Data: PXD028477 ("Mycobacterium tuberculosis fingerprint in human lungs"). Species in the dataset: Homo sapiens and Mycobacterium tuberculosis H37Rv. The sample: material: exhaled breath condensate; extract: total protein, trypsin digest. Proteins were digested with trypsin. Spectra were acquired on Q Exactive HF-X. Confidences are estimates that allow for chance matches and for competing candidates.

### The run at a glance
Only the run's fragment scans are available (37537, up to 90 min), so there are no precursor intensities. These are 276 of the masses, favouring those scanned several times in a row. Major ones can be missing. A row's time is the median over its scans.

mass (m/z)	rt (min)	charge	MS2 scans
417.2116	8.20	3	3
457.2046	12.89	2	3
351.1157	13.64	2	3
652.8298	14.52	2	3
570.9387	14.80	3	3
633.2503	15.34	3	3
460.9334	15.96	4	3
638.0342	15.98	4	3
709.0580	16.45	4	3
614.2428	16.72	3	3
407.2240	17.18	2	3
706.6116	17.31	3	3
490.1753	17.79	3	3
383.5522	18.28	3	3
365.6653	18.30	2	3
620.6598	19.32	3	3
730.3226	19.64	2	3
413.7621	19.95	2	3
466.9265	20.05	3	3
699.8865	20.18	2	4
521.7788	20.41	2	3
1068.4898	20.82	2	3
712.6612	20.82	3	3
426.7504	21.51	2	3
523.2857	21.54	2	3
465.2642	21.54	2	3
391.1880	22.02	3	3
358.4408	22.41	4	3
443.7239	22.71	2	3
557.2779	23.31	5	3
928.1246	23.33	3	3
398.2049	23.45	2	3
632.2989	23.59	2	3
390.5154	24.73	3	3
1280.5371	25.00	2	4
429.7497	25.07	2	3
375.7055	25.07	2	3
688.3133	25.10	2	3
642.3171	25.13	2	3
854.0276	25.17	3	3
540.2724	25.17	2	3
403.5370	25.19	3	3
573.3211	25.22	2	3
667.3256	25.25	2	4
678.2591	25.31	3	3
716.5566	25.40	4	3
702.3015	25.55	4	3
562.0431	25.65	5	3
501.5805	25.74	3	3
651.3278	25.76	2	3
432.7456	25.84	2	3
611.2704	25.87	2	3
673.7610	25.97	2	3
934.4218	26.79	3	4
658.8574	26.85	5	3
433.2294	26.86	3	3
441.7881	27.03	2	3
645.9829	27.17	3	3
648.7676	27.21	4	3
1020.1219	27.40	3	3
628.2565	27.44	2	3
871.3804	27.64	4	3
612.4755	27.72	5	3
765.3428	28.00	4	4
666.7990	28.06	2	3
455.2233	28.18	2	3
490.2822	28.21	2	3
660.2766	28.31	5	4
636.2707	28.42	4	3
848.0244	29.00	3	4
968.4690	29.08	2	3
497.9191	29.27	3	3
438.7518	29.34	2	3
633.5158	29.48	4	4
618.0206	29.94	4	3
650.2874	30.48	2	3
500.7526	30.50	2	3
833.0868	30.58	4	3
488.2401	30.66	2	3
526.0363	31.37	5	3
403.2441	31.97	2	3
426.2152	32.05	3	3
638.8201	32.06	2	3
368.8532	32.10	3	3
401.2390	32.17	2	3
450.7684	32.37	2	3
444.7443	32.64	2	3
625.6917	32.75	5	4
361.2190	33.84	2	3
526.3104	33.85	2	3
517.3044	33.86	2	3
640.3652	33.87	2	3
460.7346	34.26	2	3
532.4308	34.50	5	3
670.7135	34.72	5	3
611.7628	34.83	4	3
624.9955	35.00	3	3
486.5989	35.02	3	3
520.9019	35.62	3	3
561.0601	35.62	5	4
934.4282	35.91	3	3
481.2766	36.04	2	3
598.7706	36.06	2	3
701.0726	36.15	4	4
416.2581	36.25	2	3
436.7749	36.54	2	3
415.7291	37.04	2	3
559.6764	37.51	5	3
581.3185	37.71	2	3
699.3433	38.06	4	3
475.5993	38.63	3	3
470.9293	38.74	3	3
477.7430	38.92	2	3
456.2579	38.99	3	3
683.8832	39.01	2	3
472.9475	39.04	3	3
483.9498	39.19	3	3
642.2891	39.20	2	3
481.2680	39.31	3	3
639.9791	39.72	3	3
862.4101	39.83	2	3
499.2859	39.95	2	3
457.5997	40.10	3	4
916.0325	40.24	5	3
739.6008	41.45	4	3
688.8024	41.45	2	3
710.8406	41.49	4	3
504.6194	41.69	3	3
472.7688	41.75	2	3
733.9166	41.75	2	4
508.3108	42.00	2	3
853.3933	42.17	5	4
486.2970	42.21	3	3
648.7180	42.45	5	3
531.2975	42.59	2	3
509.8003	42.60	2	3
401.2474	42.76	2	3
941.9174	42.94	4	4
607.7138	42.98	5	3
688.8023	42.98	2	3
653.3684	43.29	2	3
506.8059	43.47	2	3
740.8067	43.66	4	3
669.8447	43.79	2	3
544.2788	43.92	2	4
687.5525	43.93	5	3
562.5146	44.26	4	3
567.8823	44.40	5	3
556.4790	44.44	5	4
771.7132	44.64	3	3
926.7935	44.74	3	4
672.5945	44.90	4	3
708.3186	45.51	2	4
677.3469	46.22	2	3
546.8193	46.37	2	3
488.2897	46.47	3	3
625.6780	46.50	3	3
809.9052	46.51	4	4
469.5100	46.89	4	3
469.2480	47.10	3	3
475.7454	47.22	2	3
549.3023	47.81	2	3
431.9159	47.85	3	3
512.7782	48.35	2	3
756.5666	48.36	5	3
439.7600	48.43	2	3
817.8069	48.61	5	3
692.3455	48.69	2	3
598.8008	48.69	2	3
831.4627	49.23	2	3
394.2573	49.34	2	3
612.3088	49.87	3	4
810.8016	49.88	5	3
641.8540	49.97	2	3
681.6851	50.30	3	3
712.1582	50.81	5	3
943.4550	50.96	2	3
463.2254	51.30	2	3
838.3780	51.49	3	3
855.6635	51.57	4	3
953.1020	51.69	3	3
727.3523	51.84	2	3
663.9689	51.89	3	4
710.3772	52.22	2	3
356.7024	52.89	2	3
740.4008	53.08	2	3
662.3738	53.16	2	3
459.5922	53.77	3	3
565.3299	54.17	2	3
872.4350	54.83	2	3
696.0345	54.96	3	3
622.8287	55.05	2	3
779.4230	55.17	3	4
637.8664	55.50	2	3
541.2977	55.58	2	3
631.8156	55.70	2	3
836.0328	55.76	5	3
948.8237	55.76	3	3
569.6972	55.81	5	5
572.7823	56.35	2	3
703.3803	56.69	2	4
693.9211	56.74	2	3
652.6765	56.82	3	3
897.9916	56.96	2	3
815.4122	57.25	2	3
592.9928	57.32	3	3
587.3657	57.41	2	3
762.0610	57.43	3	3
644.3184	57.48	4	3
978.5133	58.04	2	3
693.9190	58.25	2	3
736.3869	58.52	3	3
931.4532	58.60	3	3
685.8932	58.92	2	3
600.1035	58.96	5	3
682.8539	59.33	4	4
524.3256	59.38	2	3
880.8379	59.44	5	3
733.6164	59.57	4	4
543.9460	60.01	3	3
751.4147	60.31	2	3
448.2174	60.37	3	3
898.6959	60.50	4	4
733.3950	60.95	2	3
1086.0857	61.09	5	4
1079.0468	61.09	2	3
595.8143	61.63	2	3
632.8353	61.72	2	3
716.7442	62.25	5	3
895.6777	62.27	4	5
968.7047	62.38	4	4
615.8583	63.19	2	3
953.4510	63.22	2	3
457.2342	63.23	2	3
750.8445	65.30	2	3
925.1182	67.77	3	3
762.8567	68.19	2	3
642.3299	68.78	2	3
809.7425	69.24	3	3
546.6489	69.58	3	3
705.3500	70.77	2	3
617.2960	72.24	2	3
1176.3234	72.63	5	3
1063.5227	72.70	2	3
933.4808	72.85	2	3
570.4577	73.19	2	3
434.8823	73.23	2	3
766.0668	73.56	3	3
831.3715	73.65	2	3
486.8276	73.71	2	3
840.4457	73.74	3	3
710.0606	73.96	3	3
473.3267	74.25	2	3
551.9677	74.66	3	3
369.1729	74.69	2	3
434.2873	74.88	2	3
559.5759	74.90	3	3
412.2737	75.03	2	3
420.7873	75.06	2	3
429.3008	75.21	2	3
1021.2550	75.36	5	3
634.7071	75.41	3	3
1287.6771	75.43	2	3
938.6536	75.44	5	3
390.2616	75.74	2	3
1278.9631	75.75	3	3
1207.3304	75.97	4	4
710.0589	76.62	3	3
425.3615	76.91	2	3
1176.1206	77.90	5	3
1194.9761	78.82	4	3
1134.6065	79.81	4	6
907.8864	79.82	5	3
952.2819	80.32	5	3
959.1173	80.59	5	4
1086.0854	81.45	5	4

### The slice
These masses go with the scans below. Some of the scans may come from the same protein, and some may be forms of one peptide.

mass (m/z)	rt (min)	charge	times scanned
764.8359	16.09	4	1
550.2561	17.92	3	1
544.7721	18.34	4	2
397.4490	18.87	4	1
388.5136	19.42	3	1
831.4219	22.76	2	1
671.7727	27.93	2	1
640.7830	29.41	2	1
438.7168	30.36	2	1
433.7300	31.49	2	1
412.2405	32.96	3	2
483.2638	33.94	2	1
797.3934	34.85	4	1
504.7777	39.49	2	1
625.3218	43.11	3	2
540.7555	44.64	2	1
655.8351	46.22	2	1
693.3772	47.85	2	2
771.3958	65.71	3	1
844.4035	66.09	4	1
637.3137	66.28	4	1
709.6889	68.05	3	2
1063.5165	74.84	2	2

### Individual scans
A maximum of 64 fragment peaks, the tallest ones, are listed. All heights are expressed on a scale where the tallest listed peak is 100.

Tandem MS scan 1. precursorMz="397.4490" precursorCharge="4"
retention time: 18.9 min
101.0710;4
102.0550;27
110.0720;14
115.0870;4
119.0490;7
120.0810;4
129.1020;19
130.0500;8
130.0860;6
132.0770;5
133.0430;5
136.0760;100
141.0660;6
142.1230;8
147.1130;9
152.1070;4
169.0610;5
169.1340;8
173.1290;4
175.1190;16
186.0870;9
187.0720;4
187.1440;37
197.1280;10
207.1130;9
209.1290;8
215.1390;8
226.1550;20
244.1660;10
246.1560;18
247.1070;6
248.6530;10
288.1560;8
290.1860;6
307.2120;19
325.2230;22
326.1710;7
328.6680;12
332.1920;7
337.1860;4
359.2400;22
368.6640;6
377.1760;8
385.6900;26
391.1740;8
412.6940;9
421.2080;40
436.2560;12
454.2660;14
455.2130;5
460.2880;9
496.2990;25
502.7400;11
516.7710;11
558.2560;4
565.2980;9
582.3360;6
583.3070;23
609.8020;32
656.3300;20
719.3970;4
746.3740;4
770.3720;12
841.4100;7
Peak identities: {"175.1190": "y1 +R", "246.1560": "y2 +A", "359.2400": "y3 +L", "496.2990": "y4 +H", "248.6530": "y4(2+)", "656.3300": "y5 +C(+57.02)", "328.6680": "y5(2+)", "770.3720": "y6 +N", "385.6900": "y6(2+)", "841.4100": "y7 +A", "421.2080": "y7(2+)", "502.7400": "y8(2+) +Y", "226.1550": "b2 +KP", "325.2230": "b3 +V", "454.2660": "b4 +E", "583.3070": "b5 +E", "746.3740": "b6 +Y", "377.1760": "y6-NH3(2+)", "412.6940": "y7-NH3(2+)", "558.2560": "y9-H2O(2+)", "209.1290": "b2-NH3", "307.2120": "b3-H2O", "436.2560": "b4-H2O", "565.2980": "b5-H2O", "169.1340": "int(PV-CO)", "186.0870": "int(AN)", "197.1280": "int(PV)", "326.1710": "int(PVE)", "455.2130": "int(PVEE)", "102.0550": "imm E", "110.0720": "imm H", "133.0430": "imm C(cam)", "136.0760": "imm Y"}
Putative peptide: KPVEEYANC(+57.02)HLAR
Estimated confidence: high, 99%
Also possible: nothing close

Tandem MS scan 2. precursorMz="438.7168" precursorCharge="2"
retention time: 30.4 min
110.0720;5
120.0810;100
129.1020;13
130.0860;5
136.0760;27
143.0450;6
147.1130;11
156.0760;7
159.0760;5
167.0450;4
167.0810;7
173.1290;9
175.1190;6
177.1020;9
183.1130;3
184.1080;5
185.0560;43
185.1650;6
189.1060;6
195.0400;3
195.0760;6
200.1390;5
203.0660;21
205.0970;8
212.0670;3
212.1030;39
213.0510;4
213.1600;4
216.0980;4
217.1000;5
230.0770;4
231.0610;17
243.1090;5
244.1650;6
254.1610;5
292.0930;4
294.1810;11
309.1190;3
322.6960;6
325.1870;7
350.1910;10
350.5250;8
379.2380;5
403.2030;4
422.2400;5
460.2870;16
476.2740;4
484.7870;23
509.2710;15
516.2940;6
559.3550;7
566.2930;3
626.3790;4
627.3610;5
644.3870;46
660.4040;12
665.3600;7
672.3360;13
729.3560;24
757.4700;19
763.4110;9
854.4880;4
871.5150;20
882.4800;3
Peak identities: {"147.1130": "y1 +K", "294.1810": "y2 +F", "422.2400": "y4 +GA", "509.2710": "y5 +S", "672.3360": "y6 +Y", "729.3560": "y7 +G", "205.0970": "b2 +FG", "129.1020": "y1-H2O", "130.0860": "y1-NH3", "177.1020": "a2", "216.0980": "int(SGA)", "120.0810": "imm F", "136.0760": "imm Y"}
Putative peptide: FGYSGAFK
Estimated confidence: high, 99%
Also possible: nothing close

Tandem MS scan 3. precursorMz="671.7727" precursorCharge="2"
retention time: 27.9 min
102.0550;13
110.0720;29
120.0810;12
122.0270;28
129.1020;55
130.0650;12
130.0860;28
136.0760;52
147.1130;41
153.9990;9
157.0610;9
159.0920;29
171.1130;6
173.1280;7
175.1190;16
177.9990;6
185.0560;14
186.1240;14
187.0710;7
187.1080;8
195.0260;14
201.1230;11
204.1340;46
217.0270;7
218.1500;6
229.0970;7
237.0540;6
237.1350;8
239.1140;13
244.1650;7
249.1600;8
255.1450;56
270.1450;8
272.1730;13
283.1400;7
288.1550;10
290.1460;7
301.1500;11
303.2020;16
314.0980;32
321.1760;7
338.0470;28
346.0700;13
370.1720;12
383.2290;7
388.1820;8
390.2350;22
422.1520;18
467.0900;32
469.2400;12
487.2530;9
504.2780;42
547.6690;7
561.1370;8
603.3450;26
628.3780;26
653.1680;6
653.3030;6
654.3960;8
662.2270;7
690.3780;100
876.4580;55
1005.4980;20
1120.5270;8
Peak identities: {"147.1130": "y1 +K", "204.1340": "y2 +G", "303.2020": "y3 +V", "390.2350": "y4 +S", "504.2780": "y5 +N", "603.3450": "y6 +V", "690.3780": "y7 +S", "876.4580": "y8 +W", "1005.4980": "y9 +E", "1120.5270": "y10 +D", "338.0470": "b2 +C(+119.00)D", "467.0900": "b3 +E", "653.1680": "b4 +W", "129.1020": "y1-H2O", "130.0860": "y1-NH3", "186.1240": "y2-H2O", "187.1080": "y2-NH3", "487.2530": "y5-NH3", "195.0260": "a1", "283.1400": "int(SVN-H2O)", "301.1500": "int(SVN)", "388.1820": "int(SVNS)", "102.0550": "imm E", "159.0920": "imm W"}
Putative peptide: C(+119.00)DEWSVNSVGK
Estimated confidence: fairly high, 90%
Also possible: nothing close

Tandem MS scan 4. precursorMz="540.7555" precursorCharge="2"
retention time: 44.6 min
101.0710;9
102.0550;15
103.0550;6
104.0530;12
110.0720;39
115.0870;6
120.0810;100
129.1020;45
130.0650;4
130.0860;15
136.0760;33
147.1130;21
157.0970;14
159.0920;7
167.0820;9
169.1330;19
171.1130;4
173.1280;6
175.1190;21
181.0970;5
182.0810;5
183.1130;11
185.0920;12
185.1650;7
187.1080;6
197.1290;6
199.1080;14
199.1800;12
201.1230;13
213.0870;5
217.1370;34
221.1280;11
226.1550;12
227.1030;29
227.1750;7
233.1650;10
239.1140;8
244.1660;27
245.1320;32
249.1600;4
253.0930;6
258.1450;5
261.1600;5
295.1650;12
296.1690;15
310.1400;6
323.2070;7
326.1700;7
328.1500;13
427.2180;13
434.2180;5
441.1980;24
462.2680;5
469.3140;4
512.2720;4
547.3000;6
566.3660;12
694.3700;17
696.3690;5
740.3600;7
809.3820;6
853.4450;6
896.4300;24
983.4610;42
Peak identities: {"175.1190": "y1 +R", "434.2180": "y3 +C(+57.02)V", "547.3000": "y4 +L", "694.3700": "y5 +F", "896.4300": "y7 +SD", "983.4610": "y8 +S", "185.0920": "b2 +PS", "167.0820": "b2-H2O", "157.0970": "a2", "120.0810": "imm F"}
Putative peptide: PSSDFLC(+57.02)VR
Estimated confidence: fairly high, 90%
Also possible: nothing close

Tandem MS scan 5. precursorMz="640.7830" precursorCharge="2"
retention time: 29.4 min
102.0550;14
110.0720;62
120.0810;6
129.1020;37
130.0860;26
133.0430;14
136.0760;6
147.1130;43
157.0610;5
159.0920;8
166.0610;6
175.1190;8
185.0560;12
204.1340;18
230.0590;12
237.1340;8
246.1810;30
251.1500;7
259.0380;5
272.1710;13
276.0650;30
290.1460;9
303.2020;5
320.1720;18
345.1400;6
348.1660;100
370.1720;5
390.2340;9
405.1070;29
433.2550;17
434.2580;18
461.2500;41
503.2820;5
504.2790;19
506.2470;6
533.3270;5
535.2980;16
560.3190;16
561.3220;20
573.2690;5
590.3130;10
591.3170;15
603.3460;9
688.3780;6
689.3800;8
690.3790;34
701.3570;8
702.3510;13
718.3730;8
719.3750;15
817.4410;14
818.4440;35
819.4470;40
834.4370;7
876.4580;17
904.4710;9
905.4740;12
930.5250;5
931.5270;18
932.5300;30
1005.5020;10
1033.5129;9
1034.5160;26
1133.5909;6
Relative to scan 3, this peptide measures about 61.98 Da lighter. Shared peaks include scan 3's y2, y3, y4, y5, y6, y7, y8 and y9. Shifted by that mass: scan 3's b2 to 276.0650, b3 to 405.1070.
Peak identities: {"147.1130": "y1 +K", "204.1340": "y2 +G", "303.2020": "y3 +V", "390.2340": "y4 +S", "504.2790": "y5 +N", "603.3460": "y6 +V", "690.3790": "y7 +S", "876.4580": "y8 +W", "1005.5020": "y9 +E", "276.0650": "b2 +C(+57.02)D", "405.1070": "b3 +E", "129.1020": "y1-H2O", "130.0860": "y1-NH3", "133.0430": "a1", "102.0550": "imm E", "159.0920": "imm W"}
Putative peptide: C(+57.02)DEWSVNSVGK
Estimated confidence: high, 99%
Also possible: nothing close

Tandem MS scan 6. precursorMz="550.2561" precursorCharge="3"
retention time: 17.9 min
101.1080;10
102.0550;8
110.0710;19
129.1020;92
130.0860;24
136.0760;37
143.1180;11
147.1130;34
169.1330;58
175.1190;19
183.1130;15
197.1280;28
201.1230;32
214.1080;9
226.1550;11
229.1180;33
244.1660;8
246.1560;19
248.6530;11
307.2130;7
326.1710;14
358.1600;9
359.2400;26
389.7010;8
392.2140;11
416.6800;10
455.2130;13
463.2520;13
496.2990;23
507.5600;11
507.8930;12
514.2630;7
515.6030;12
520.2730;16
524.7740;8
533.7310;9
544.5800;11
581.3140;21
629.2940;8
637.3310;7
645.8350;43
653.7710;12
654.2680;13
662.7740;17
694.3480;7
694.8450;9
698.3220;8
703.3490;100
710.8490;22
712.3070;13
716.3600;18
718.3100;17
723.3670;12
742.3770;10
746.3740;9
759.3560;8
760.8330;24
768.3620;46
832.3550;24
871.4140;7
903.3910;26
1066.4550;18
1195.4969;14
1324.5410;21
Relative to scan 1, the neutral mass is about 61.98 Da heavier. The peaks in common include that scan's b2, b6, y1, y2, y3, y4 and y4(2+). Shifted by that mass, divided by the ion's charge: scan 1's y5 to 718.3100, y6 to 832.3550, y6(2+) to 416.6800, y7 to 903.3910, y8(2+) to 533.7310.
Peak identities: {"175.1190": "y1 +R", "246.1560": "y2 +A", "359.2400": "y3 +L", "496.2990": "y4 +H", "248.6530": "y4(2+)", "718.3100": "y5 +C(+119.00)", "832.3550": "y6 +N", "416.6800": "y6(2+)", "903.3910": "y7 +A", "1066.4550": "y8 +Y", "533.7310": "y8(2+)", "1195.4969": "y9 +E", "1324.5410": "y10 +E", "662.7740": "y10(2+)", "712.3070": "y11(2+) +V", "760.8330": "y12(2+) +P", "507.5600": "y12(3+)", "226.1550": "b2 +KP", "746.3740": "b6", "653.7710": "y10-H2O(2+)", "307.2130": "b3-H2O", "101.1080": "a1", "544.5800": "precursor-NH3(3+)", "326.1710": "int(PVE)", "358.1600": "int(VEE)", "455.2130": "int(PVEE)", "102.0550": "imm E", "110.0710": "imm H", "136.0760": "imm Y", "507.8930": "y12(3+) M+1", "654.2680": "y10-H2O(2+) M+1"}
Putative peptide: KPVEEYANC(+119.00)HLAR
Estimated confidence: fairly high, 90%
Also possible: nothing close

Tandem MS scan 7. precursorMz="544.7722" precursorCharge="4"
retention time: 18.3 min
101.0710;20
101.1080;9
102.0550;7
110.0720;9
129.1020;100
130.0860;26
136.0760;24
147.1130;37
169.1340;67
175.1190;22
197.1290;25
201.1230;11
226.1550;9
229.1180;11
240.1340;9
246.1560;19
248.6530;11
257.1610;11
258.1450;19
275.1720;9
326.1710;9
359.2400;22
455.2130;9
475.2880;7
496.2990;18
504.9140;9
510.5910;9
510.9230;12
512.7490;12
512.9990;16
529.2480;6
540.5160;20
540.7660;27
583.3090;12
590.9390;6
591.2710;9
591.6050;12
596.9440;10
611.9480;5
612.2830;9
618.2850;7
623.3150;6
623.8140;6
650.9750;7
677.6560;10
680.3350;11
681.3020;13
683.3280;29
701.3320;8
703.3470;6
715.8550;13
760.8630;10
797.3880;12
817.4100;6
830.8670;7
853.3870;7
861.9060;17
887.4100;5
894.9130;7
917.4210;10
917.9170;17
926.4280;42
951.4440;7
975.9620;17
Compared with scan 1, this peptide measures about 589.29 Da heavier. Recurring here: that scan's b2 and b5. Shifted by that mass, divided by the ion's charge: scan 1's y5(2+) to 623.3150 (y11(2+) here), y6(2+) to 680.3350 (y12(2+) here), y7(2+) to 715.8550 (y13(2+) here), y8(2+) to 797.3880 (y14(2+) here).
Peak identities: {"623.3150": "y11(2+)", "680.3350": "y12(2+) +N", "715.8550": "y13(2+) +A", "797.3880": "y14(2+) +Y", "861.9060": "y15(2+) +E", "926.4280": "y16(2+) +E", "975.9620": "y17(2+) +V", "650.9750": "y17(3+)", "683.3280": "y18(3+) +P", "512.7490": "y18(4+)", "226.1550": "b2 +KP", "583.3090": "b5 +VEE", "817.4100": "b7 +YA", "853.3870": "y15-NH3(2+)", "917.9170": "y16-NH3(2+)", "101.1080": "a1", "540.5160": "precursor-NH3(4+)", "326.1710": "int(PVE)", "455.2130": "int(PVEE)", "102.0550": "imm E", "110.0720": "imm H", "136.0760": "imm Y", "512.9990": "y18(4+) M+1", "540.7660": "precursor-NH3(4+) M+1", "623.8140": "y11(2+) M+1"}
Putative peptide: KPVEEYANC(+57.02)HLARAPNHAV
Estimated confidence: fairly high, 90%
Also possible: nothing close

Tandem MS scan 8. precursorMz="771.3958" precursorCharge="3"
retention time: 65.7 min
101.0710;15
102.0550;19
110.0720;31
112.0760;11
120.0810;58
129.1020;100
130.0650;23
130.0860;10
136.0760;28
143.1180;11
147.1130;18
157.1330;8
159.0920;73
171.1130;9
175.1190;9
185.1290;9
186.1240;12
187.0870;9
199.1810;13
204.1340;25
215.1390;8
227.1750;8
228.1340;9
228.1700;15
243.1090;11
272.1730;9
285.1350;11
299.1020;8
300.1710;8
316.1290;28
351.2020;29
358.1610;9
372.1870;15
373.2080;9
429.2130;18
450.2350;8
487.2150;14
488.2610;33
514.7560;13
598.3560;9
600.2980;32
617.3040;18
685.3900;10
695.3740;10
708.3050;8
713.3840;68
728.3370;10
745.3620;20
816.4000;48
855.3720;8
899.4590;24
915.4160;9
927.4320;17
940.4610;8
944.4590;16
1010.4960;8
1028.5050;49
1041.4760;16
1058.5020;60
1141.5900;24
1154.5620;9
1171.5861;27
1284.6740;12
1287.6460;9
Peak identities: {"147.1130": "y1 +K", "204.1340": "y2 +G", "351.2020": "y3 +F", "488.2610": "y4 +H", "617.3040": "y5 +E", "745.3620": "y6 +Q", "816.4000": "y7 +A", "944.4590": "y8 +Q", "1058.5020": "y9 +N", "1171.5861": "y10 +L", "1284.6740": "y11 +L", "372.1870": "b4", "487.2150": "b5 +D", "600.2980": "b6 +L", "713.3840": "b7 +I", "899.4590": "b8 +W", "450.2350": "b8(2+)", "1028.5050": "b9 +E", "514.7560": "b9(2+)", "1141.5900": "b10 +L", "129.1020": "y1-H2O", "130.0860": "y1-NH3", "186.1240": "y2-H2O", "728.3370": "y6-NH3", "927.4320": "y8-NH3", "1041.4760": "y9-NH3", "1154.5620": "y10-NH3", "695.3740": "b7-H2O", "1010.4960": "b9-H2O", "685.3900": "a7", "199.1810": "int(LI-CO)", "227.1750": "int(LI)", "228.1340": "int(LN)", "243.1090": "int(NQ)", "285.1350": "int(HF)", "300.1710": "int(IW)", "316.1290": "int(WE)", "358.1610": "int(EDL)", "429.2130": "int(IWE)", "101.0710": "imm Q", "102.0550": "imm E", "110.0720": "imm H", "120.0810": "imm F", "159.0920": "imm W"}
Putative peptide: GGKEDLIWELLNQAQEHFGK
Estimated confidence: high, 99%
Also possible: nothing close

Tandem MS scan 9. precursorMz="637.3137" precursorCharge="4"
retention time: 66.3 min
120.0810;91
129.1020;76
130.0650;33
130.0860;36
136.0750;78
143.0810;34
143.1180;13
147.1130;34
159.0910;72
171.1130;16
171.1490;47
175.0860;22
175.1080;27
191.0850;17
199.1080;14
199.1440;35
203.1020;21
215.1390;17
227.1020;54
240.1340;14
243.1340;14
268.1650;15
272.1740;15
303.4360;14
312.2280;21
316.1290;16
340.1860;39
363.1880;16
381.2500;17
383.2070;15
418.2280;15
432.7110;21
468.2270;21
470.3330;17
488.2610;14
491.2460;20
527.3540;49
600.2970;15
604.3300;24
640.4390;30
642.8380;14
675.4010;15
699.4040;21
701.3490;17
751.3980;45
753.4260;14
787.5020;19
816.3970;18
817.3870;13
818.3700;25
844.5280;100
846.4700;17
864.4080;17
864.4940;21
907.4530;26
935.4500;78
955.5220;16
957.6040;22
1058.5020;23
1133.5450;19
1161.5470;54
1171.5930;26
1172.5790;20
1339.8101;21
Against scan 8, the neutral mass is about 234.06 Da heavier. The peaks in common include that scan's y1, y4, y7, y9 and y10.
Peak identities: {"147.1130": "y1 +K", "488.2610": "y4 +HFG", "816.3970": "y7 +AQE", "1058.5020": "y9 +NQ", "1171.5930": "y10 +L", "642.8380": "y11(2+) +L", "129.1020": "y1-H2O", "130.0860": "y1-NH3", "120.0810": "imm F", "159.0910": "imm W"}
Putative peptide: SM(+15.99)GGKEDLIWELLNQAQEHFGK
Estimated confidence: medium, 70%
Also possible: SMGGKEDLIW(+15.99)ELLNQAQEHFGK (very low, 20%)
These differ only in where the modification sits.
Probable second peptide in the scan: TTIEKPVWLGFLGPIIK [z=3] - b2 203.1020, y4 470.3330, y5 527.3540, y6 640.4390, y8 844.5280, b8 955.5220, y12 1339.8101

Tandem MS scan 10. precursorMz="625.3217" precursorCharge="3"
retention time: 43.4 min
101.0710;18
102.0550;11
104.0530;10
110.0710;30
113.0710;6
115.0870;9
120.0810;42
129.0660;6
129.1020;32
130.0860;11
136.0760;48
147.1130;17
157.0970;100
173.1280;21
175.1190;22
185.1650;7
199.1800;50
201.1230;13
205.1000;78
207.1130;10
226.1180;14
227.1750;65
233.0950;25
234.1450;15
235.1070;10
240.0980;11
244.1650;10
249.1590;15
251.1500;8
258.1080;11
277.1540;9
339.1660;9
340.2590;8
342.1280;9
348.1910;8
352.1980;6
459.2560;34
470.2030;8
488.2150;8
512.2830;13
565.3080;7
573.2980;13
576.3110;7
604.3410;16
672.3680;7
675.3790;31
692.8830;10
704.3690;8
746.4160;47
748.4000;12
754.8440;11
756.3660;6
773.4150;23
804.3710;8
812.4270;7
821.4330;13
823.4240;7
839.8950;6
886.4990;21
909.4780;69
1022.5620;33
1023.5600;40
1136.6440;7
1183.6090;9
Peak identities: {"147.1130": "y1 +K", "234.1450": "y2 +S", "459.2560": "y4 +PQ", "573.2980": "y5 +N", "672.3680": "y6 +V", "773.4150": "y7 +T", "886.4990": "y8 +L", "1023.5600": "y9 +H", "512.2830": "y9(2+)", "1136.6440": "y10 +I", "692.8830": "y12(2+) +FT", "821.4330": "y14(2+) +EQ", "233.0950": "b2 +TM", "129.1020": "y1-H2O", "130.0860": "y1-NH3", "748.4000": "y13-NH3(2+)", "812.4270": "y14-H2O(2+)", "205.1000": "a2", "352.1980": "int(TIH)", "101.0710": "imm Q", "102.0550": "imm E", "104.0530": "imm M", "110.0710": "imm H", "120.0810": "imm F"}
Putative peptide: TMEQFTIHLTVNPQSK
Estimated confidence: high, 99%
Also possible: nothing close

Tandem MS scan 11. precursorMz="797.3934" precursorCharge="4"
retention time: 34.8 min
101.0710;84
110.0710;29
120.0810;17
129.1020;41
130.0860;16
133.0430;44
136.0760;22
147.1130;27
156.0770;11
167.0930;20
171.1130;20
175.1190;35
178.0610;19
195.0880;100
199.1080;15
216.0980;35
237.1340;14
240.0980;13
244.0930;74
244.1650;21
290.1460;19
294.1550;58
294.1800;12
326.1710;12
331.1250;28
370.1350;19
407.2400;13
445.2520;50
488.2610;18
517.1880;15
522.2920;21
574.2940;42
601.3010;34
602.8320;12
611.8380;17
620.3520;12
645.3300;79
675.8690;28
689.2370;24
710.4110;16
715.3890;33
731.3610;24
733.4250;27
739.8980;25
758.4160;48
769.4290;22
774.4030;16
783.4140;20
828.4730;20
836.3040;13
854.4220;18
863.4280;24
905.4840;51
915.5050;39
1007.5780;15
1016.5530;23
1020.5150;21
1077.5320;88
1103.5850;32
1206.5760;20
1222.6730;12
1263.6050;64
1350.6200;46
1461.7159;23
Peak identities: {"147.1130": "y1 +K", "294.1800": "y2 +F", "488.2610": "y4 +GH", "715.3890": "y6 +LN", "828.4730": "y7 +L", "915.5050": "y8 +S", "1016.5530": "y9 +T", "1103.5850": "y10 +S", "1263.6050": "y11 +C(+57.02)", "1461.7159": "y13 +PT", "731.3610": "y13(2+)", "195.0880": "b2 +GH", "294.1550": "b3 +V", "407.2400": "b4 +L", "710.4110": "b6 +FR", "1007.5780": "b9 +PTV", "1222.6730": "b11 +SQ", "611.8380": "b11(2+)", "675.8690": "b12(2+) +Q", "739.8980": "b13(2+) +Q", "783.4140": "b14(2+) +S", "863.4280": "b15(2+) +C(+57.02)", "129.1020": "y1-H2O", "130.0860": "y1-NH3", "602.8320": "b11-H2O(2+)", "774.4030": "b14-H2O(2+)", "854.4220": "b15-H2O(2+)", "167.0930": "a2", "171.1130": "int(PT-CO)", "199.1080": "int(PT)", "216.0980": "int(SQ)", "237.1340": "int(HV)", "101.0710": "imm Q", "110.0710": "imm H", "120.0810": "imm F", "133.0430": "imm C(cam)"}
Putative peptide: GHVLFRPTVSQQQSC(+57.02)PTC(+57.02)STSLLNGHFK
Estimated confidence: high, 99%
Also possible: nothing close

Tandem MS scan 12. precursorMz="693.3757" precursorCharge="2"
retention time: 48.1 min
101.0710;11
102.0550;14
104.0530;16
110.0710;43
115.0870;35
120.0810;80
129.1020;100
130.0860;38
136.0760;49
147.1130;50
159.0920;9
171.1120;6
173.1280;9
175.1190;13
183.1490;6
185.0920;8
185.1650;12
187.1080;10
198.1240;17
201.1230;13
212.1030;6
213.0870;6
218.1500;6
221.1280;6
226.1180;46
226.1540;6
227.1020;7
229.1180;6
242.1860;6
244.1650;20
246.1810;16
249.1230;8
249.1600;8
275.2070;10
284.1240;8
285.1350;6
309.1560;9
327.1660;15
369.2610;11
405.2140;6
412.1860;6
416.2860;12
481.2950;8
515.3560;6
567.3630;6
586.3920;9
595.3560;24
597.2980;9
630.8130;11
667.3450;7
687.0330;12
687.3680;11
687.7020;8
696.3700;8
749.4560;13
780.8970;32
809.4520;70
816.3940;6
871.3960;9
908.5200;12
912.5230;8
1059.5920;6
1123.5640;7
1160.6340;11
Peak identities: {"147.1130": "y1 +K", "246.1810": "y2 +V", "416.2860": "y4 +AV", "515.3560": "y5 +V", "586.3920": "y6 +A", "749.4560": "y7 +Y", "912.5230": "y8 +Y", "1059.5920": "y9 +F", "1160.6340": "y10 +T", "226.1180": "b2 +PQ", "327.1660": "b3 +T", "871.3960": "b7", "129.1020": "y1-H2O", "130.0860": "y1-NH3", "309.1560": "b3-H2O", "198.1240": "a2", "405.2140": "int(YAVA)", "412.1860": "int(TFY)", "101.0710": "imm Q", "120.0810": "imm F", "136.0760": "imm Y"}
Putative peptide: PQTFYYAVAVVK
Estimated confidence: high, 99%
Also possible: nothing close

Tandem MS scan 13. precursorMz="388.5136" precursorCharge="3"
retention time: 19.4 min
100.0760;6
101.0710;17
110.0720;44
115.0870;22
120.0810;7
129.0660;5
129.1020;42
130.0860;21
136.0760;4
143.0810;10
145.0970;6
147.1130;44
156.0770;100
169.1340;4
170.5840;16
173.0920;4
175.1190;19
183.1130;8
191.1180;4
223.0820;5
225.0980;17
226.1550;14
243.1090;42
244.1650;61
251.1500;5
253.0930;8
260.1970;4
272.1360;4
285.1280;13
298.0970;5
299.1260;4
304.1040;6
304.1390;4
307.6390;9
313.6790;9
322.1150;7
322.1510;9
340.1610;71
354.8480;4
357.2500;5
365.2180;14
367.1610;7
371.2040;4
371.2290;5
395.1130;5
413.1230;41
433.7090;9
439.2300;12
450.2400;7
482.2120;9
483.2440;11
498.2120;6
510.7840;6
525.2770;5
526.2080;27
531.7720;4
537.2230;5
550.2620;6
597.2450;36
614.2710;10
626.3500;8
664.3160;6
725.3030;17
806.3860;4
Peak identities: {"156.0770": "y1 +H", "243.1090": "y2 +S", "340.1610": "y3 +P", "170.5840": "y3(2+)", "439.2300": "y4 +V", "413.1230": "b3 +DC(+57.02)H", "526.2080": "b4 +L", "597.2450": "b5 +A", "299.1260": "b5(2+)", "725.3030": "b6 +Q", "225.0980": "y2-H2O", "322.1510": "y3-H2O", "550.2620": "y5-NH3", "395.1130": "b3-H2O", "498.2120": "a4", "251.1500": "int(HL)", "298.0970": "int(C(+57.02)H)", "101.0710": "imm Q", "110.0720": "imm H"}
Putative peptide: DC(+57.02)HLAQVPSH
Estimated confidence: high, 99%
Also possible: nothing close

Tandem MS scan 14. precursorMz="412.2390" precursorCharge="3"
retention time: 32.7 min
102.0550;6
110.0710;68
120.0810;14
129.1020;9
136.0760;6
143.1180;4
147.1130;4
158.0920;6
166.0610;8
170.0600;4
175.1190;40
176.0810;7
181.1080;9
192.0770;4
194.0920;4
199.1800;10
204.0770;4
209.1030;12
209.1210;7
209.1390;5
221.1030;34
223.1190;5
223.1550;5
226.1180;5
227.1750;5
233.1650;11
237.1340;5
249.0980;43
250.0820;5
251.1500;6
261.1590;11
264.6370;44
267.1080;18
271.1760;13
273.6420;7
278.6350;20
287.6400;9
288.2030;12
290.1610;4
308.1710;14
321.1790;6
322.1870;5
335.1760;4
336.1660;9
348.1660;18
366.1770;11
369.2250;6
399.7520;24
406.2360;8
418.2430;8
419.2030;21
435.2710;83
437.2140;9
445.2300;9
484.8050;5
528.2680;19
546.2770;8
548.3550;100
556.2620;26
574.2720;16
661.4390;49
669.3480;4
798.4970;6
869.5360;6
Peak identities: {"175.1190": "y1 +R", "288.2030": "y2 +L", "435.2710": "y3 +F", "548.3550": "y4 +L", "661.4390": "y5 +L", "798.4970": "y6 +H", "399.7520": "y6(2+)", "869.5360": "y7 +A", "484.8050": "y8(2+) +V", "369.2250": "y9(3+) +H", "267.1080": "b2 +EH", "366.1770": "b3 +V", "437.2140": "b4 +A", "574.2720": "b5 +H", "287.6400": "b5(2+)", "158.0920": "y1-NH3", "271.1760": "y2-NH3", "418.2430": "y3-NH3", "249.0980": "b2-H2O", "348.1660": "b3-H2O", "419.2030": "b4-H2O", "556.2620": "b5-H2O", "278.6350": "b5-H2O(2+)", "669.3480": "b6-H2O", "335.1760": "b6-H2O(2+)", "102.0550": "a1", "546.2770": "a5", "406.2360": "precursor-H2O(3+)", "181.1080": "int(AH-CO)", "199.1800": "int(LL-CO)", "209.1030": "int(AH)", "209.1390": "int(HV-CO)", "223.1550": "int(HL-CO)", "227.1750": "int(LL)", "233.1650": "int(LF-CO)", "237.1340": "int(HV)", "251.1500": "int(HL)", "261.1590": "int(LF)", "308.1710": "int(HVA)", "322.1870": "int(AHL)", "445.2300": "int(HVAH)", "110.0710": "imm H", "120.0810": "imm F"}
Putative peptide: EHVAHLLFLR
Estimated confidence: high, 99%
Also possible: nothing close

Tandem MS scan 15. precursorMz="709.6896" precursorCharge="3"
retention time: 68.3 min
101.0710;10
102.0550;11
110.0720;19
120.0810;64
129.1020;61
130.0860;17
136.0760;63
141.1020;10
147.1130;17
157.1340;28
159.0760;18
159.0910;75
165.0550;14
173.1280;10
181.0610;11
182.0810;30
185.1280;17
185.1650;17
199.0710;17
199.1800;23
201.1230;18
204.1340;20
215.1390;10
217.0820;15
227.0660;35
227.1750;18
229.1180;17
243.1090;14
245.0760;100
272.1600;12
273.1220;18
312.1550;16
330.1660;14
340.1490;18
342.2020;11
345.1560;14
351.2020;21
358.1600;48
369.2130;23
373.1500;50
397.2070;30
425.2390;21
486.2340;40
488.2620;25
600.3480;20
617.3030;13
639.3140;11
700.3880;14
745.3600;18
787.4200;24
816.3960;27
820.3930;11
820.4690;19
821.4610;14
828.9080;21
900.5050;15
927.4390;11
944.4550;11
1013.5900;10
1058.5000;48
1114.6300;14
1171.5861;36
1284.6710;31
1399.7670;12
Against scan 8, this peptide measures about 185.12 Da lighter. The peaks in common include scan 8's y4, y5, y6, y7, y8, y9, y10 and y11.
Peak identities: {"147.1130": "y1 +K", "204.1340": "y2 +G", "351.2020": "y3 +F", "488.2620": "y4 +H", "617.3030": "y5 +E", "745.3600": "y6 +Q", "816.3960": "y7 +A", "944.4550": "y8 +Q", "1058.5000": "y9 +N", "1171.5861": "y10 +L", "1284.6710": "y11 +L", "828.9080": "y13(2+) +WE(+57.02)", "245.0760": "b2 +ED", "358.1600": "b3 +L", "129.1020": "y1-H2O", "130.0860": "y1-NH3", "927.4390": "y8-NH3", "820.3930": "y13-NH3(2+)", "227.0660": "b2-H2O", "340.1490": "b3-H2O", "639.3140": "b5-H2O", "102.0550": "a1", "217.0820": "a2", "330.1660": "a3", "199.1800": "int(LI-CO)", "201.1230": "int(DL-CO)", "227.1750": "int(LI)", "229.1180": "int(DL)", "243.1090": "int(NQ)", "342.2020": "int(DLI)", "345.1560": "int(WE(+57.02)-CO)", "373.1500": "int(WE(+57.02))", "486.2340": "int(IWE(+57.02))", "101.0710": "imm Q", "110.0720": "imm H", "120.0810": "imm F", "159.0910": "imm W"}
Putative peptide: EDLIWE(+57.02)LLNQAQEHFGK
Estimated confidence: medium, 75%
Also possible: other (very low, 25%)

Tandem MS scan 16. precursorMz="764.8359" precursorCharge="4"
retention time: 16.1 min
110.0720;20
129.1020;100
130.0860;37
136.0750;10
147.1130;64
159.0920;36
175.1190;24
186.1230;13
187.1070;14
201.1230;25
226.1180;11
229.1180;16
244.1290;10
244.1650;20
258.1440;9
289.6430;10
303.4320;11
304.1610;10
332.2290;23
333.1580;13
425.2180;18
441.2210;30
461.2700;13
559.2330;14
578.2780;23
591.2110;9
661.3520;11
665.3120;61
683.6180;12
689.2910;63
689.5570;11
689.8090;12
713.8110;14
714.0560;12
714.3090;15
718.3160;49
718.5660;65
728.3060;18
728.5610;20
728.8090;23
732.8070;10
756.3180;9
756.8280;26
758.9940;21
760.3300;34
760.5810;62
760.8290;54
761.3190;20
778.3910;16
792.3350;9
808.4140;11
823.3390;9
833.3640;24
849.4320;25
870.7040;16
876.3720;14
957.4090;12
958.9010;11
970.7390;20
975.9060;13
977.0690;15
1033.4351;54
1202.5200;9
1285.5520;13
Peak identities: {"175.1190": "y1 +R", "304.1610": "y2 +E", "441.2210": "y3 +H", "578.2780": "y4 +H", "289.6430": "y4(2+)", "665.3120": "y5 +S", "333.1580": "y5(2+)", "778.3910": "y6 +L", "849.4320": "y7 +A", "425.2180": "y7(2+)", "957.4090": "y23(3+)", "718.3160": "y23(4+)", "760.3300": "precursor-H2O(4+)", "760.5810": "precursor-NH3(4+)", "110.0720": "imm H", "159.0920": "imm W", "718.5660": "y23(4+) M+1", "760.8290": "precursor-NH3(4+) M+1"}
Putative peptide: EGTC(+119.00)PEAPTDEC(+57.02)KPVKWC(+57.02)ALSHHER
Estimated confidence: very low, 30%
Also possible: other (medium, 70%)

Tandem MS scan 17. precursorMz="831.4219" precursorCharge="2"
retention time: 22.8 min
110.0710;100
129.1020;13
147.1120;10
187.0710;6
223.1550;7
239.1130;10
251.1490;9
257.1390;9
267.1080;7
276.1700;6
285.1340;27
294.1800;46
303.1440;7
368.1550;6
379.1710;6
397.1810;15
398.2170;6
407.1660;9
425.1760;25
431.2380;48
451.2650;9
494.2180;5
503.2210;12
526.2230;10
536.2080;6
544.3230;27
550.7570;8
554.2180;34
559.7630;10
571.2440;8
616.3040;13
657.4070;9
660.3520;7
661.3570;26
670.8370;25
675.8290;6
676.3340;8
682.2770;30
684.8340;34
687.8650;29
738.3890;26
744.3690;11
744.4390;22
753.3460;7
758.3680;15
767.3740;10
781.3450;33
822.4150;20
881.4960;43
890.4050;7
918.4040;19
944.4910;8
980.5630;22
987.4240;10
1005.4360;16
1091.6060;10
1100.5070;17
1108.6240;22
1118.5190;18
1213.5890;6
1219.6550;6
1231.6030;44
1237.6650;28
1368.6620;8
Peak identities: {"147.1120": "y1 +K", "294.1800": "y2 +F", "431.2380": "y3 +H", "544.3230": "y4 +L", "657.4070": "y5 +I", "744.4390": "y6 +S", "881.4960": "y7 +H", "980.5630": "y8 +V", "1108.6240": "y9 +Q", "1237.6650": "y10 +E", "687.8650": "y11(2+) +H", "738.3890": "y12(2+) +T", "187.0710": "b2 +GE", "425.1760": "b4 +TH", "554.2180": "b5 +E", "682.2770": "b6 +Q", "781.3450": "b7 +V", "918.4040": "b8 +H", "1005.4360": "b9 +S", "503.2210": "b9(2+)", "1118.5190": "b10 +I", "559.7630": "b10(2+)", "1231.6030": "b11 +L", "616.3040": "b11(2+)", "1368.6620": "b12 +H", "684.8340": "b12(2+)", "758.3680": "b13(2+) +F", "129.1020": "y1-H2O", "276.1700": "y2-H2O", "1091.6060": "y9-NH3", "1219.6550": "y10-H2O", "407.1660": "b4-H2O", "536.2080": "b5-H2O", "987.4240": "b9-H2O", "494.2180": "b9-H2O(2+)", "1100.5070": "b10-H2O", "550.7570": "b10-H2O(2+)", "1213.5890": "b11-H2O", "675.8290": "b12-H2O(2+)", "397.1810": "a4", "526.2230": "a5", "753.3460": "a7", "890.4050": "a8", "822.4150": "precursor-H2O(2+)", "223.1550": "int(LH-CO)", "239.1130": "int(TH)", "251.1490": "int(LH)", "257.1390": "int(HF-CO)", "267.1080": "int(HE)", "285.1340": "int(HF)", "368.1550": "int(ETH)", "398.2170": "int(LHF)", "451.2650": "int(HSIL)", "110.0710": "imm H", "676.3340": "b12-H2O(2+) M+1"}
Putative peptide: GETHEQVHSILHFK
Estimated confidence: high, 99%
Also possible: nothing close

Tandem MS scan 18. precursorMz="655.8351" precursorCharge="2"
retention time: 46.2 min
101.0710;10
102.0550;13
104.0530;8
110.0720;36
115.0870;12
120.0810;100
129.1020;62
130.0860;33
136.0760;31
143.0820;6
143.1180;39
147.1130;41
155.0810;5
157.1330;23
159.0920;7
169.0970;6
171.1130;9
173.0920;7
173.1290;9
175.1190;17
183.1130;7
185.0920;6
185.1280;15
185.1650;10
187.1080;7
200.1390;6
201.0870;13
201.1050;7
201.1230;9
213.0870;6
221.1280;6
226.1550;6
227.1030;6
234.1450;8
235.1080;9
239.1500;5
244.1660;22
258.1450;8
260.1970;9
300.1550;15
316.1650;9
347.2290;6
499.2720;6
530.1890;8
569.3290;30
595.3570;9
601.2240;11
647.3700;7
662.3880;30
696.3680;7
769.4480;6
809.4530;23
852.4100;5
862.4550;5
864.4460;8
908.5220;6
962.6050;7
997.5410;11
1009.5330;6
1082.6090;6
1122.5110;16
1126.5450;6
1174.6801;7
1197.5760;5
Peak identities: {"147.1130": "y1 +K", "234.1450": "y2 +S", "347.2290": "y3 +I", "662.3880": "y6 +PAF", "864.4460": "y8 +SD", "1126.5450": "y10 +DF", "1197.5760": "y11 +A", "185.1280": "b2 +IA", "300.1550": "b3 +D", "129.1020": "y1-H2O", "130.0860": "y1-NH3", "157.1330": "a2", "316.1650": "int(PAF)", "120.0810": "imm F"}
Putative peptide: IADFSDPAFISK
Estimated confidence: high, 99%
Also possible: nothing close

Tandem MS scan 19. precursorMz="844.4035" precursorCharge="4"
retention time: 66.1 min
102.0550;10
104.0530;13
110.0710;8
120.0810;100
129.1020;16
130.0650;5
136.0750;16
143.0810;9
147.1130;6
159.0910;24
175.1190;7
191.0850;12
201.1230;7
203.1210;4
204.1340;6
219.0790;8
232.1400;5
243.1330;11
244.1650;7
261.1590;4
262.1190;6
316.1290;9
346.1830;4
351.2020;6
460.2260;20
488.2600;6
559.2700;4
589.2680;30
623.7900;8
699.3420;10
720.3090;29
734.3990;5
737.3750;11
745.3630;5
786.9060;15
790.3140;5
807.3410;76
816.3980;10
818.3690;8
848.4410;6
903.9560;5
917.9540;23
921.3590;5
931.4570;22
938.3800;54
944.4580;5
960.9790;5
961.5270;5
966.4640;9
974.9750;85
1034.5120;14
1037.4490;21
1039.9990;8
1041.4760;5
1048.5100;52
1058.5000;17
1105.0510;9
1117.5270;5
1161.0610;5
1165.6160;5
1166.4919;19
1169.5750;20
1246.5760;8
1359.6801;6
Peak identities: {"175.1190": "y1 +R", "232.1400": "y2 +G", "346.1830": "y3 +N", "460.2260": "y4 +N", "589.2680": "y5 +E", "720.3090": "y6 +M", "807.3410": "y7 +S", "938.3800": "y8 +M", "1037.4490": "y9 +V", "1166.4919": "y10 +E", "734.3990": "b6", "848.4410": "b7 +N", "961.5270": "b8 +L", "1165.6160": "b10 +GF", "737.3750": "b13(2+) +GHN", "786.9060": "b14(2+) +V", "917.9540": "b16(2+) +DF", "974.9750": "b17(2+) +N", "1048.5100": "b18(2+) +F", "699.3420": "b18(3+)", "1105.0510": "b19(2+) +L", "1169.5750": "b20(2+) +E", "790.3140": "y7-NH3", "921.3590": "y8-NH3", "966.4640": "b17-NH3(2+)", "1039.9990": "b18-NH3(2+)", "1161.0610": "b20-NH3(2+)", "243.1330": "int(LE)", "261.1590": "int(FL)", "262.1190": "int(FN)", "102.0550": "imm E", "104.0530": "imm M", "110.0710": "imm H", "120.0810": "imm F", "136.0750": "imm Y"}
Putative peptide: GRFPLYNLGFGHNVDFNFLEVMSMENNGR
Estimated confidence: high, 99%
Also possible: nothing close
Probable second peptide in the scan: SMGGKEDLIWELLNQAQEHFGK [z=3] - y1 147.1130, y2 204.1340, b2 219.0790, y3 351.2020, y4 488.2600, y6 745.3630, y7 816.3980, b8 818.3690, b9 931.4570, y8 944.4580, y9 1058.5000, b10 1117.5270, b11 1246.5760

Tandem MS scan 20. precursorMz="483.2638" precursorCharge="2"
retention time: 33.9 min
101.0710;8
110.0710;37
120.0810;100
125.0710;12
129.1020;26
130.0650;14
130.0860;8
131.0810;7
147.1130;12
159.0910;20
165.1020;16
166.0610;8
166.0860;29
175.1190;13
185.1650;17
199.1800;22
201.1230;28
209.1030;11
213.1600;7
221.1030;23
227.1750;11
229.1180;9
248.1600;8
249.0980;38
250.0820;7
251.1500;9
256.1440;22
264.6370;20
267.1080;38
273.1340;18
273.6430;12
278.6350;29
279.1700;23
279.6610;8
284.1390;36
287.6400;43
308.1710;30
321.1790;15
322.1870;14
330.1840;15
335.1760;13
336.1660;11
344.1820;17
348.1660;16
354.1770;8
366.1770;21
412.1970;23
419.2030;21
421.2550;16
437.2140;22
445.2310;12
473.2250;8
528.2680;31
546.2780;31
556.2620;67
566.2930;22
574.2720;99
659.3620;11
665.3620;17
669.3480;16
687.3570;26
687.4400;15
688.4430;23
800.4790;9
Compared with scan 14, the neutral mass is about 269.18 Da lighter. Shared peaks include scan 14's b2, b3, b4, b5 and b5(2+). Moved by the same mass: scan 14's y3 to 166.0860 (y1 here), y4 to 279.1700 (y2 here).
Peak identities: {"166.0860": "y1 +F", "279.1700": "y2 +L", "267.1080": "b2 +EH", "366.1770": "b3 +V", "437.2140": "b4 +A", "574.2720": "b5 +H", "287.6400": "b5(2+)", "687.3570": "b6 +L", "344.1820": "b6(2+)", "249.0980": "b2-H2O", "348.1660": "b3-H2O", "419.2030": "b4-H2O", "556.2620": "b5-H2O", "278.6350": "b5-H2O(2+)", "669.3480": "b6-H2O", "335.1760": "b6-H2O(2+)", "546.2780": "a5", "659.3620": "a6", "199.1800": "int(LL-CO)", "209.1030": "int(AH)", "227.1750": "int(LL)", "251.1500": "int(HL)", "308.1710": "int(HVA)", "322.1870": "int(AHL)", "421.2550": "int(VAHL)", "445.2310": "int(HVAH)", "110.0710": "imm H", "120.0810": "imm F"}
Putative peptide: EHVAHLLF
Estimated confidence: high, 99%
Also possible: nothing close

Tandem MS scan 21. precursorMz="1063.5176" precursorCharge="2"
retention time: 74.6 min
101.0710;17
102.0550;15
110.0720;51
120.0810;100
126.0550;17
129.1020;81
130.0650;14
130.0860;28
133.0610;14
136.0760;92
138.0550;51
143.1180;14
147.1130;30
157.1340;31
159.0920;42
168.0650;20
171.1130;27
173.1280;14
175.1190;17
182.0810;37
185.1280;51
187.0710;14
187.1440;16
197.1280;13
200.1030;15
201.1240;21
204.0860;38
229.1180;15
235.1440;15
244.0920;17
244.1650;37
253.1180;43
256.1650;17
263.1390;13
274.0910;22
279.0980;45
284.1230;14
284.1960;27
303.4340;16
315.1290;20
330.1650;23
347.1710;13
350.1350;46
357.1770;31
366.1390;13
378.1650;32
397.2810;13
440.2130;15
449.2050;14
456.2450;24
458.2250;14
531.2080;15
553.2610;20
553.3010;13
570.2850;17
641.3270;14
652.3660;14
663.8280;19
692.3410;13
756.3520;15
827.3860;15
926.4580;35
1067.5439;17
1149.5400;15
Peak identities: {"182.0810": "y1 +Y", "253.1180": "y2 +A", "531.2080": "y4 +YD", "185.1280": "b2 +AI", "256.1650": "b3 +A", "570.2850": "b6 +ANE", "641.3270": "b7 +A", "756.3520": "b8 +D", "827.3860": "b9 +A", "926.4580": "b10 +V", "350.1350": "y3-H2O", "553.2610": "b6-NH3", "157.1340": "a2", "244.0920": "int(DAG)", "315.1290": "int(ANE)", "330.1650": "int(TLD)", "357.1770": "int(ADAV)", "378.1650": "int(VYD)", "449.2050": "int(VYDA)", "102.0550": "imm E", "136.0760": "imm Y"}
Putative peptide: AIAANEADAVTLDAGLVYDAY
Estimated confidence: high, 99%
Also possible: nothing close

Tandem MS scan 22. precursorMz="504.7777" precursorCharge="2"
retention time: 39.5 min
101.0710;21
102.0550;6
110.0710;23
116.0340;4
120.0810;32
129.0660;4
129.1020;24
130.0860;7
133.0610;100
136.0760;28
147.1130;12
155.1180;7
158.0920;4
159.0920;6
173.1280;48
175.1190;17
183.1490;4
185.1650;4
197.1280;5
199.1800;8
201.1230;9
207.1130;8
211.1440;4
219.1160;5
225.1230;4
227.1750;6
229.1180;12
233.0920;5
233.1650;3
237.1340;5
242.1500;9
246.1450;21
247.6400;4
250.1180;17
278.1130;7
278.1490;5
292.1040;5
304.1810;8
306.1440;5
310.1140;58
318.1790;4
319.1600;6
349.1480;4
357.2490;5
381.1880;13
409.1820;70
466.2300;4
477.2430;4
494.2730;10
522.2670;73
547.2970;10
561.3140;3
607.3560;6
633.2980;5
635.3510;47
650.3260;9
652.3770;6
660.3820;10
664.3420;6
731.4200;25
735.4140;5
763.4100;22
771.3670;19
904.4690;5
Peak identities: {"133.0610": "y1 +N", "246.1450": "y2 +L", "310.1140": "b3 +DGH", "409.1820": "b4 +V", "522.2670": "b5 +I", "635.3510": "b6 +L", "318.1790": "b6(2+)", "763.4100": "b7 +Q", "116.0340": "y1-NH3", "229.1180": "y2-NH3", "292.1040": "b3-H2O", "381.1880": "a4", "494.2730": "a5", "607.3560": "a6", "735.4140": "a7", "199.1800": "int(IL-CO)", "227.1750": "int(IL)", "237.1340": "int(HV)", "242.1500": "int(LQ)", "101.0710": "imm Q", "110.0710": "imm H"}
Putative peptide: DGHVILQLN
Estimated confidence: high, 99%
Also possible: nothing close

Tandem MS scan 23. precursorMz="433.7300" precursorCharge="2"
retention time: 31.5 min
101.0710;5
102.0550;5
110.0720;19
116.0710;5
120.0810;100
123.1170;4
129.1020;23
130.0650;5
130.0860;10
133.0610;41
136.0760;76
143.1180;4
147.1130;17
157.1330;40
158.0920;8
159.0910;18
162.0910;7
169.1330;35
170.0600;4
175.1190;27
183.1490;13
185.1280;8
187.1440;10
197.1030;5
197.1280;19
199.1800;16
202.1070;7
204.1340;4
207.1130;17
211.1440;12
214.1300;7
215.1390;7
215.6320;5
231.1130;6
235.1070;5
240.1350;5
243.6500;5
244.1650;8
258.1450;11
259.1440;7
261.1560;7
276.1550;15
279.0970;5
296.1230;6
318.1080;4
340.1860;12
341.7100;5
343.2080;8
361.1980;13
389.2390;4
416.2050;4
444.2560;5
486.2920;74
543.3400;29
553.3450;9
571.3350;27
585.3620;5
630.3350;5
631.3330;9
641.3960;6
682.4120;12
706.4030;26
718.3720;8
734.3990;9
Peak identities: {"133.0610": "y1 +N", "296.1230": "y2 +Y", "214.1300": "b2 +GR", "361.1980": "b3 +F", "571.3350": "b5 +PL", "734.3990": "b6 +Y", "279.0970": "y2-NH3", "197.1030": "b2-NH3", "543.3400": "a5", "706.4030": "a6", "120.0810": "imm F", "136.0760": "imm Y"}
Putative peptide: GRFPLYN
Estimated confidence: medium, 80%
Also possible: other (very low, 20%)

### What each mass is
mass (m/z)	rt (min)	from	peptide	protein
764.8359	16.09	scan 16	EGTC(+119.00)PEAPTDEC(+57.02)KPVKWC(+57.02)ALSHHER (only a guess)	TF, if the peptide is right
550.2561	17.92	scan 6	KPVEEYANC(+119.00)HLAR	TF
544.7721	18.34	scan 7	KPVEEYANC(+57.02)HLARAPNHAV	TF
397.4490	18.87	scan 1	KPVEEYANC(+57.02)HLAR	TF
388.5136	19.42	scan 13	DC(+57.02)HLAQVPSH	TF
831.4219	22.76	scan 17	GETHEQVHSILHFK	SERPIND1
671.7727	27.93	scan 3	C(+119.00)DEWSVNSVGK	TF
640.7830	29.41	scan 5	C(+57.02)DEWSVNSVGK	TF
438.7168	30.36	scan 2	FGYSGAFK	TF
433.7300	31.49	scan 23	GRFPLYN (uncertain)	ITIH1, if the peptide is right
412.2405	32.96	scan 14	EHVAHLLFLR	ORM2
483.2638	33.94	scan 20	EHVAHLLF	ORM2
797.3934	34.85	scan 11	GHVLFRPTVSQQQSC(+57.02)PTC(+57.02)STSLLNGHFK	ITIH1
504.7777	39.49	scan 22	DGHVILQLN	C5 (or a close relative)
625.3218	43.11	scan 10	TMEQFTIHLTVNPQSK	ITIH1
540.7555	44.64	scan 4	PSSDFLC(+57.02)VR	C5
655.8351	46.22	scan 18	IADFSDPAFISK	SERPIND1
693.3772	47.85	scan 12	PQTFYYAVAVVK	TF
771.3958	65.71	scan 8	GGKEDLIWELLNQAQEHFGK	TF
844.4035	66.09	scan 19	GRFPLYNLGFGHNVDFNFLEVMSMENNGR	ITIH1
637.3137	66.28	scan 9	SM(+15.99)GGKEDLIWELLNQAQEHFGK (site uncertain)	TF
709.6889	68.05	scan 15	EDLIWE(+57.02)LLNQAQEHFGK (uncertain)	TF, if the peptide is right
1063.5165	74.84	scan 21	AIAANEADAVTLDAGLVYDAY	TF

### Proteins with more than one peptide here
- Scans 1, 2, 3, 5, 6, 7, 8, 9, 12, 13 and 21: 9 peptides of Serotransferrin (TF, P02787). These scans cover residues 70-90, 110-121, 205-212, 259-268, 274-295, 374-384 and 588-606 of its 698 residues. Scans 15 and 16 may belong here too.
- Scans 4 and 22: 2 peptides of Complement C5 (C5, P01031). These scans cover residues 1457-1465 and 1468-1476 of its 1676 residues. 1 of the peptides could also come from a close relative.
- Scans 10, 11 and 19: 3 peptides of Inter-alpha-trypsin inhibitor heavy chain H1 (ITIH1, P19827). These scans cover residues 142-157, 230-257 and 426-454 of its 911 residues. Scan 23 may belong here too.
- Scans 14 and 20: 2 peptides of Alpha-1-acid glycoprotein 2 (ORM2, P19652). These scans cover residues 114-123 of its 201 residues.
- Scans 17 and 18: 2 peptides of Heparin cofactor 2 (SERPIND1, P05546). These scans cover residues 171-184 and 250-261 of its 499 residues.